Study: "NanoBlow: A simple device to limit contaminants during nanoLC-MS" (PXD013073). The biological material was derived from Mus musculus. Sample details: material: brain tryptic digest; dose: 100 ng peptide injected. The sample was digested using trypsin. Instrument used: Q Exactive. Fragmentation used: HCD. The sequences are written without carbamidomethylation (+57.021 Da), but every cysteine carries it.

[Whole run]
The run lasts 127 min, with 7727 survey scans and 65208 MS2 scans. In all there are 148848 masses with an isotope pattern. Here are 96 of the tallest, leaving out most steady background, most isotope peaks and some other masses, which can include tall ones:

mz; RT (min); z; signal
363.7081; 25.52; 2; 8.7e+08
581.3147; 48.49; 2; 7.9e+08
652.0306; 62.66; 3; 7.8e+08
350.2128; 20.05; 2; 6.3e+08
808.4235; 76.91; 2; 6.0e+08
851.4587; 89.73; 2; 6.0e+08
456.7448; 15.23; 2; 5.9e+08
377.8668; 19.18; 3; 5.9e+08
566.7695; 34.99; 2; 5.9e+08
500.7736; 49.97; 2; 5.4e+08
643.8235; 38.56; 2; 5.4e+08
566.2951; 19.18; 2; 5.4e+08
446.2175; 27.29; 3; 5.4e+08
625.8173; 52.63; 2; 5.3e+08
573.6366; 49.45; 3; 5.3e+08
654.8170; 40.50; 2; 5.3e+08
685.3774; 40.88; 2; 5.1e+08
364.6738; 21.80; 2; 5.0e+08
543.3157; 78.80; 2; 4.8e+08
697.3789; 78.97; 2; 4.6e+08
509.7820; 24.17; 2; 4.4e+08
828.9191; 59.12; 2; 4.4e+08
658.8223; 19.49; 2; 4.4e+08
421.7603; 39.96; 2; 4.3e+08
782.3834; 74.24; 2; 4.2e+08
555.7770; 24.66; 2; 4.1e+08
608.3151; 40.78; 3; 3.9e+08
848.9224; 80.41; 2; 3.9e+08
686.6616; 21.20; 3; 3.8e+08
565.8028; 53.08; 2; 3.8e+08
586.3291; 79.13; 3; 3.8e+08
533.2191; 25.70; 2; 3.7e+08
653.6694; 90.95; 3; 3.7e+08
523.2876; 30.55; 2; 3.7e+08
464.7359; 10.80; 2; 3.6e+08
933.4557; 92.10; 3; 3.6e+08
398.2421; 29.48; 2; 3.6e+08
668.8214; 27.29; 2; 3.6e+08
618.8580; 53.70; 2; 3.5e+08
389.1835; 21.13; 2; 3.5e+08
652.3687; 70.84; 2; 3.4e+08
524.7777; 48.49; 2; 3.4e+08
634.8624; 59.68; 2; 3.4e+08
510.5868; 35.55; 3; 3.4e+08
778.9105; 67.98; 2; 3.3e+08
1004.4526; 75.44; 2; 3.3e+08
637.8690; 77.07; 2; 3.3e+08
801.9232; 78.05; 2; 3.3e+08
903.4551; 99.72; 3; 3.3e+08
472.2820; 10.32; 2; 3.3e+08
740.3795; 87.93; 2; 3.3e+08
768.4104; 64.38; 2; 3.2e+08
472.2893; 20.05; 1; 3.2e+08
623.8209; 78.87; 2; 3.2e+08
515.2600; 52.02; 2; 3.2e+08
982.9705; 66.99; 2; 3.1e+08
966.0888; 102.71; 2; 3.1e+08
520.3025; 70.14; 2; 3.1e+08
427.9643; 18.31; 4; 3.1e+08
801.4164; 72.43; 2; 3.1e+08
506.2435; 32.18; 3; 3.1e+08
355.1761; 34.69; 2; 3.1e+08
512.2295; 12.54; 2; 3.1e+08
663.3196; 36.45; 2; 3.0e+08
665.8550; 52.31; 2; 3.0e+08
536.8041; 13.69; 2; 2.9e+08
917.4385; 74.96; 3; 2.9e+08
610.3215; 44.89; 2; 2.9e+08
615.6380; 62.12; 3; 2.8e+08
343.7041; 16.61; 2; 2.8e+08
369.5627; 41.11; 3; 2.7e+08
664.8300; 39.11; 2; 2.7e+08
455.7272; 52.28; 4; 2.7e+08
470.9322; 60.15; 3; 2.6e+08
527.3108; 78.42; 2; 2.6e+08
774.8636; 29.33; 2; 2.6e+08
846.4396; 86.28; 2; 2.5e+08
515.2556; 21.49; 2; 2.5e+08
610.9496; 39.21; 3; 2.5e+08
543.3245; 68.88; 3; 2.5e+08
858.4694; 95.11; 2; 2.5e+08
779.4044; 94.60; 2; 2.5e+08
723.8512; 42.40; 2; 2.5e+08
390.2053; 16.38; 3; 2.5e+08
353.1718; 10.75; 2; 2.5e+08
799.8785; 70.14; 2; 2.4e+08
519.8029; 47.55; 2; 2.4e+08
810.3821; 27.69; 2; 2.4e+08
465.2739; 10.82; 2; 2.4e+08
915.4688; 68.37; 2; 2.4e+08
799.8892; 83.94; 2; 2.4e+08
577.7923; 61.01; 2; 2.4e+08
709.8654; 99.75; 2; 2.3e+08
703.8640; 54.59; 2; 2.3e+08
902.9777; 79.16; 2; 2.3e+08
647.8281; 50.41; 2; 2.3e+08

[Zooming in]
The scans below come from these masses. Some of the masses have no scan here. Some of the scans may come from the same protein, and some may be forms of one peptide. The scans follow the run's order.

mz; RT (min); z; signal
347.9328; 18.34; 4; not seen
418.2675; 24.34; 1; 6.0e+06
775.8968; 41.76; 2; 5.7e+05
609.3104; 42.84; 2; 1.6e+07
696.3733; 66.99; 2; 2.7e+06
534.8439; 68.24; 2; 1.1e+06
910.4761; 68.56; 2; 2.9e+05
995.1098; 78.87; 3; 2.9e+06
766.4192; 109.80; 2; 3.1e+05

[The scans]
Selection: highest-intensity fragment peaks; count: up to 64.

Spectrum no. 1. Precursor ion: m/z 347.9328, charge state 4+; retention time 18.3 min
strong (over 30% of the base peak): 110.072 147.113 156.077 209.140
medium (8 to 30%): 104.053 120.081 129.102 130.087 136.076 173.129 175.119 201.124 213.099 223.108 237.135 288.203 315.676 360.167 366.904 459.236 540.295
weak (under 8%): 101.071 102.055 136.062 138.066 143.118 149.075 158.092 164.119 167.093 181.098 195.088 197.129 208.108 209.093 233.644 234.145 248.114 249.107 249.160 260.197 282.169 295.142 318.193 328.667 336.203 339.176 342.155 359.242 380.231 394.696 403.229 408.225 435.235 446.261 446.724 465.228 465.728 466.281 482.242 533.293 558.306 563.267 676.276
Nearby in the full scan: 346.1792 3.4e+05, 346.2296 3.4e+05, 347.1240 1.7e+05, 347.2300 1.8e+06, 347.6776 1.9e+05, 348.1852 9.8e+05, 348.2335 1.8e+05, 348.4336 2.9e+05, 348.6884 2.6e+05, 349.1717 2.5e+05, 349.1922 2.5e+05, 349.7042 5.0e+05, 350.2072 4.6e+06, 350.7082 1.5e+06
Best hit: QPSIASQHHDIR - very strong
Annotation: 175.12 y1, 288.20 y2, 403.23 y3, 540.30 y4, 339.18 y5++, 446.72 y7++, 482.24 y8++, 158.09 y1-NH3, 394.70 y6-NH3++, 208.11 b2-H2O, 209.09 b2-NH3, 295.14 b3-H2O, 408.23 b4-H2O, 101.07 a1, 110.07 Imm-H

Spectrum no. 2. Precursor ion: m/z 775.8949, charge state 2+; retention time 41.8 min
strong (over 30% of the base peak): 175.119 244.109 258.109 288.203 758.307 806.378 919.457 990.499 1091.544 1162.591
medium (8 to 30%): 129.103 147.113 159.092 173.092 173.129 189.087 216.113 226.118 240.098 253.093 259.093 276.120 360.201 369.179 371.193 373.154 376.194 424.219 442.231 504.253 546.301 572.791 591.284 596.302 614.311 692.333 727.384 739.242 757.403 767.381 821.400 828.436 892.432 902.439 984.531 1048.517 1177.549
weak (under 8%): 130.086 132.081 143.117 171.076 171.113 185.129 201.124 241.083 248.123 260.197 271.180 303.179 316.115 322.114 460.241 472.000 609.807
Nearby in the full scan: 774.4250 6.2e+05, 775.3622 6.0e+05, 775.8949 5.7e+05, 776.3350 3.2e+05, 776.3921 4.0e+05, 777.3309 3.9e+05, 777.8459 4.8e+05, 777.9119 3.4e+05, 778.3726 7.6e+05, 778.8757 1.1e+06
Best hit: TSSIATALNTSGAGGSR - very strong
Annotation: 175.12 y1, 376.19 y4, 504.25 y6, 591.28 y7, 692.33 y8, 806.38 y9, 919.46 y10, 990.50 y11, 1091.54 y12, 1162.59 y13, 189.09 b2, 276.12 b3, 460.24 b5, 902.44 y10-NH3, 572.79 y13-H2O++, 171.08 b2-H2O, 258.11 b3-H2O, 371.19 b4-H2O, 442.23 b5-H2O, 614.31 b7-H2O, 248.12 a3, 767.38 precursor-NH3++, 173.09 int AT, 173.13 int SI-CO, 185.13 int IA, 201.12 int SI

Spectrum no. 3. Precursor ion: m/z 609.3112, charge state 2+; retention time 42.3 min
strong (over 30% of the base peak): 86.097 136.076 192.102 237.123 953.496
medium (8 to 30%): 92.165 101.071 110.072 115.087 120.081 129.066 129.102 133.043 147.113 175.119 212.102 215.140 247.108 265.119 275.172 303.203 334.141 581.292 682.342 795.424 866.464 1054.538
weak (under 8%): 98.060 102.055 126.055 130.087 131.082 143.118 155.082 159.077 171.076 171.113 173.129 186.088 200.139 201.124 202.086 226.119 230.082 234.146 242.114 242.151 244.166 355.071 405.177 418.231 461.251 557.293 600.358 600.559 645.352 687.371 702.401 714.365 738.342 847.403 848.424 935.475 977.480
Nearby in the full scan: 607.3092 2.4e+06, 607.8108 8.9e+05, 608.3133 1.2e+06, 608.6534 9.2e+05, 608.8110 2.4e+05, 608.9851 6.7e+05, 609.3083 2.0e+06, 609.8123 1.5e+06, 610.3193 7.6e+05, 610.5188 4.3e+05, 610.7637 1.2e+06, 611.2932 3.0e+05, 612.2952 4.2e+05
Best hit: YTSALTYDGVK - very strong
Annotation: 147.11 y1, 303.20 y3, 418.23 y4, 581.29 y5, 682.34 y6, 795.42 y7, 866.46 y8, 953.50 y9, 1054.54 y10, 265.12 b2, 129.10 y1-H2O, 130.09 y1-NH3, 247.11 b2-H2O, 334.14 b3-H2O, 405.18 b4-H2O, 237.12 a2, 131.08 int SA-CO, 159.08 int SA, 215.14 int LT, 86.10 Imm-L/I, 136.08 Imm-Y

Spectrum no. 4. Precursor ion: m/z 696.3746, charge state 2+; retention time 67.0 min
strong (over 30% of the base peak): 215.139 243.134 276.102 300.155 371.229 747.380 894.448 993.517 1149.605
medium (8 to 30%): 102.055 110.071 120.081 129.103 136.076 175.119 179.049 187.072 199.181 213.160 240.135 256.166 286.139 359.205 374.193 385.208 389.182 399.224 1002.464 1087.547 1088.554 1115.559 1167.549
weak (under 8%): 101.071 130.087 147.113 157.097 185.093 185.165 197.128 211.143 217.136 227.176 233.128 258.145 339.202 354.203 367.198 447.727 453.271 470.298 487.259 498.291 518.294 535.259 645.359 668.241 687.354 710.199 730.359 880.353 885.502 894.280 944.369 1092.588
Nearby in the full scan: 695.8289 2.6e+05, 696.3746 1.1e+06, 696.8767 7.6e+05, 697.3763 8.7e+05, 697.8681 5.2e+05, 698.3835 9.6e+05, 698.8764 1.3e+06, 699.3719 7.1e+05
Best hit: LEGVVFPYQPSR - very strong
Annotation: 175.12 y1, 359.21 y3, 487.26 y4, 747.38 y6, 374.19 y6++, 894.45 y7, 447.73 y7++, 993.52 y8, 1092.59 y9, 1149.61 y10, 243.13 b2, 300.16 b3, 399.22 b4, 498.29 b5, 645.36 b6, 730.36 y6-NH3, 215.14 a2, 371.23 a4, 470.30 a5, 129.10 int GV-CO, 157.10 int GV, 185.09 int PS, 187.07 int EG, 256.17 int GVV, 286.14 int EGV, 385.21 int EGVV, 389.18 int PYQ, 101.07 Imm-Q, 102.06 Imm-E, 120.08 Imm-F, 136.08 Imm-Y

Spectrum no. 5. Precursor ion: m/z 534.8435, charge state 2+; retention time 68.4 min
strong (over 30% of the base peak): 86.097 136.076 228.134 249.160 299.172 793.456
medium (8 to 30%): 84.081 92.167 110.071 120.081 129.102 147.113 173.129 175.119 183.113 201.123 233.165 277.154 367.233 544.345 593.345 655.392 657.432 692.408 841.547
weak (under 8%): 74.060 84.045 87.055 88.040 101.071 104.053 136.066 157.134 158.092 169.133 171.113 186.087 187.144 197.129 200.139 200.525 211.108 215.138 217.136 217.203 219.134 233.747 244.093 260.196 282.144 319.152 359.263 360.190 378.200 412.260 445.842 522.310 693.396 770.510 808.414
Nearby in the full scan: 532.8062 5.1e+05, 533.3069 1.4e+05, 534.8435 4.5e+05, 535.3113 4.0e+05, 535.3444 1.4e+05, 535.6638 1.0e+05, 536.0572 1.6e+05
Best hit: LNAILGQIVK - very strong
Annotation: 147.11 y1, 359.26 y3, 544.35 y5, 657.43 y6, 770.51 y7, 841.55 y8, 228.13 b2, 299.17 b3, 412.26 b4, 129.10 y1-H2O, 211.11 b2-NH3, 282.14 b3-NH3, 692.41 b7-H2O, 693.40 b7-NH3, 200.14 a2, 84.05 Imm-Q-NH3, 84.08 Imm-K-NH3, 86.10 Imm-L/I, 87.06 Imm-N, 101.07 Imm-Q

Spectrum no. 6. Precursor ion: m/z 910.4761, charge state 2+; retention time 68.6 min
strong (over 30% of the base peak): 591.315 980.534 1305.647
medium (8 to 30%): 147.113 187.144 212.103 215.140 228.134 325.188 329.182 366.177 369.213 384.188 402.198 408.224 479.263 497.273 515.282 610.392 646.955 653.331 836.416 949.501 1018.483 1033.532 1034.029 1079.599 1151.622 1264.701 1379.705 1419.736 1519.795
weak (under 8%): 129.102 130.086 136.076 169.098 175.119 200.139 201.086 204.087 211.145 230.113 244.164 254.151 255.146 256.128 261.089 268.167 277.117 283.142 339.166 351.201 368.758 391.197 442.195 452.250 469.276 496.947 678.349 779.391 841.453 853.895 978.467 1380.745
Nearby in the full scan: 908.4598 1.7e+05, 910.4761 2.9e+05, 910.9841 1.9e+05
Best hit: GATATLPCVLGTSPPSYK - very strong
Annotation: 147.11 y1, 591.32 y5, 678.35 y6, 779.39 y7, 836.42 y8, 949.50 y9, 1305.65 y12, 653.33 y12++, 1519.80 y14, 230.11 b3, 402.20 b5, 515.28 b6, 129.10 y1-H2O, 130.09 y1-NH3, 212.10 b3-H2O, 283.14 b4-H2O, 384.19 b5-H2O, 497.27 b6-H2O, 187.14 int TL-CO, 211.15 int LP, 215.14 int TL, 136.08 Imm-Y

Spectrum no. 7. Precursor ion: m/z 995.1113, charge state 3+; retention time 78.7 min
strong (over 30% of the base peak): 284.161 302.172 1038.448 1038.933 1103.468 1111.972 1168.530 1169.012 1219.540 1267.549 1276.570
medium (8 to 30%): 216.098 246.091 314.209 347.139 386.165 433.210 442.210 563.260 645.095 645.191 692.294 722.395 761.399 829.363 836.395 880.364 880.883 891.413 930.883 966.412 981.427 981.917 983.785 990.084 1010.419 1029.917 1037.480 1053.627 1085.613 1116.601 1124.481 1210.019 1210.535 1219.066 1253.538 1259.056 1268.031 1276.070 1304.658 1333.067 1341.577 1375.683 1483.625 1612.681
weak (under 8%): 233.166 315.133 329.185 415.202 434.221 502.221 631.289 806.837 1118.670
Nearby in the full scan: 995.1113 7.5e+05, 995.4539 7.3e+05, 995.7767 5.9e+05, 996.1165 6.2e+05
Best hit: STLMNTLFNTTFETEEASHHEECVR - very strong
Annotation: 434.22 y3, 563.26 y4, 692.29 y5, 829.36 y6, 966.41 y7, 1124.48 y9, 1253.54 y10, 1483.63 y12, 1612.68 y13, 806.84 y13++, 880.36 y14++, 930.88 y15++, 981.43 y16++, 1038.45 y17++, 1111.97 y18++, 1168.53 y19++, 1276.07 y21++, 1341.58 y22++, 302.17 b3, 433.21 b4, 761.40 b7, 1029.92 y17-NH3++, 1103.47 y18-NH3++, 1210.02 y20-H2O++, 1210.54 y20-NH3++, 1267.55 y21-NH3++, 1333.07 y22-NH3++, 284.16 b3-H2O, 415.20 b4-H2O, 891.41 b8-NH3, 216.10 int NT, 246.09 int MN, 329.19 int NTL, 347.14 int MNT, 1276.57 y21++ 13C

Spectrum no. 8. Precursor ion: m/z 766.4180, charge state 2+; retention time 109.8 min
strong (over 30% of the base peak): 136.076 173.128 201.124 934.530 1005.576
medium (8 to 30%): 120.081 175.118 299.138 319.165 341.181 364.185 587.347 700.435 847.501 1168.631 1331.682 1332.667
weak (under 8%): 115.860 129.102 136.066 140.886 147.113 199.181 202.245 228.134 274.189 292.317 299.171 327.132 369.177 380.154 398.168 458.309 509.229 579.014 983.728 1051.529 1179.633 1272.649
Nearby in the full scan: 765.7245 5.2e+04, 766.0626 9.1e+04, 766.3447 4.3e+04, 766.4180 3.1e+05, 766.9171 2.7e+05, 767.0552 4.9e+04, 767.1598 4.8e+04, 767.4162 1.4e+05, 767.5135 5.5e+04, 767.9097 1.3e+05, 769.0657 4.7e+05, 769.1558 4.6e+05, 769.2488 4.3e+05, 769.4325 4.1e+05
Best hit: SLYYASFLEALVR - very strong
Annotation: 175.12 y1, 274.19 y2, 458.31 y4, 587.35 y5, 700.44 y6, 847.50 y7, 934.53 y8, 1005.58 y9, 1168.63 y10, 1331.68 y11, 201.12 b2, 364.19 b3, 173.13 a2, 299.14 int YY-CO, 327.13 int YY, 398.17 int YYA, 120.08 Imm-F, 136.08 Imm-Y

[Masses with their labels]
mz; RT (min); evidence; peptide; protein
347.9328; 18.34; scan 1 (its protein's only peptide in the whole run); QPSIASQHHDIR; Atp2b1 (rests on one peptide)
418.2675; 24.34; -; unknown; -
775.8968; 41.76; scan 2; TSSIATALNTSGAGGSR; Mink1
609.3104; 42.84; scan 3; YTSALTYDGVK; Gria1
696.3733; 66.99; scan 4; LEGVVFPYQPSR; Hapln2
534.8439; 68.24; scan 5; LNAILGQIVK; Gria1
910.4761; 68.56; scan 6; GATATLPCVLGTSPPSYK; Hapln2
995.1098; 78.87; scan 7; STLMNTLFNTTFETEEASHHEECVR; Septin8
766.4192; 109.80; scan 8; SLYYASFLEALVR; Eif3j1 (or a close relative)

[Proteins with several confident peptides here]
- Scans 3 and 5: 2 peptides of Glutamate receptor 1 (Gria1, P23818). These scans cover residues 209-218 and 288-298 of its 907 residues.
- Scans 4 and 6: 2 peptides of Hyaluronan and proteoglycan link protein 2 (Hapln2, Q9ESM3). These scans cover residues 51-68 and 146-157 of its 341 residues.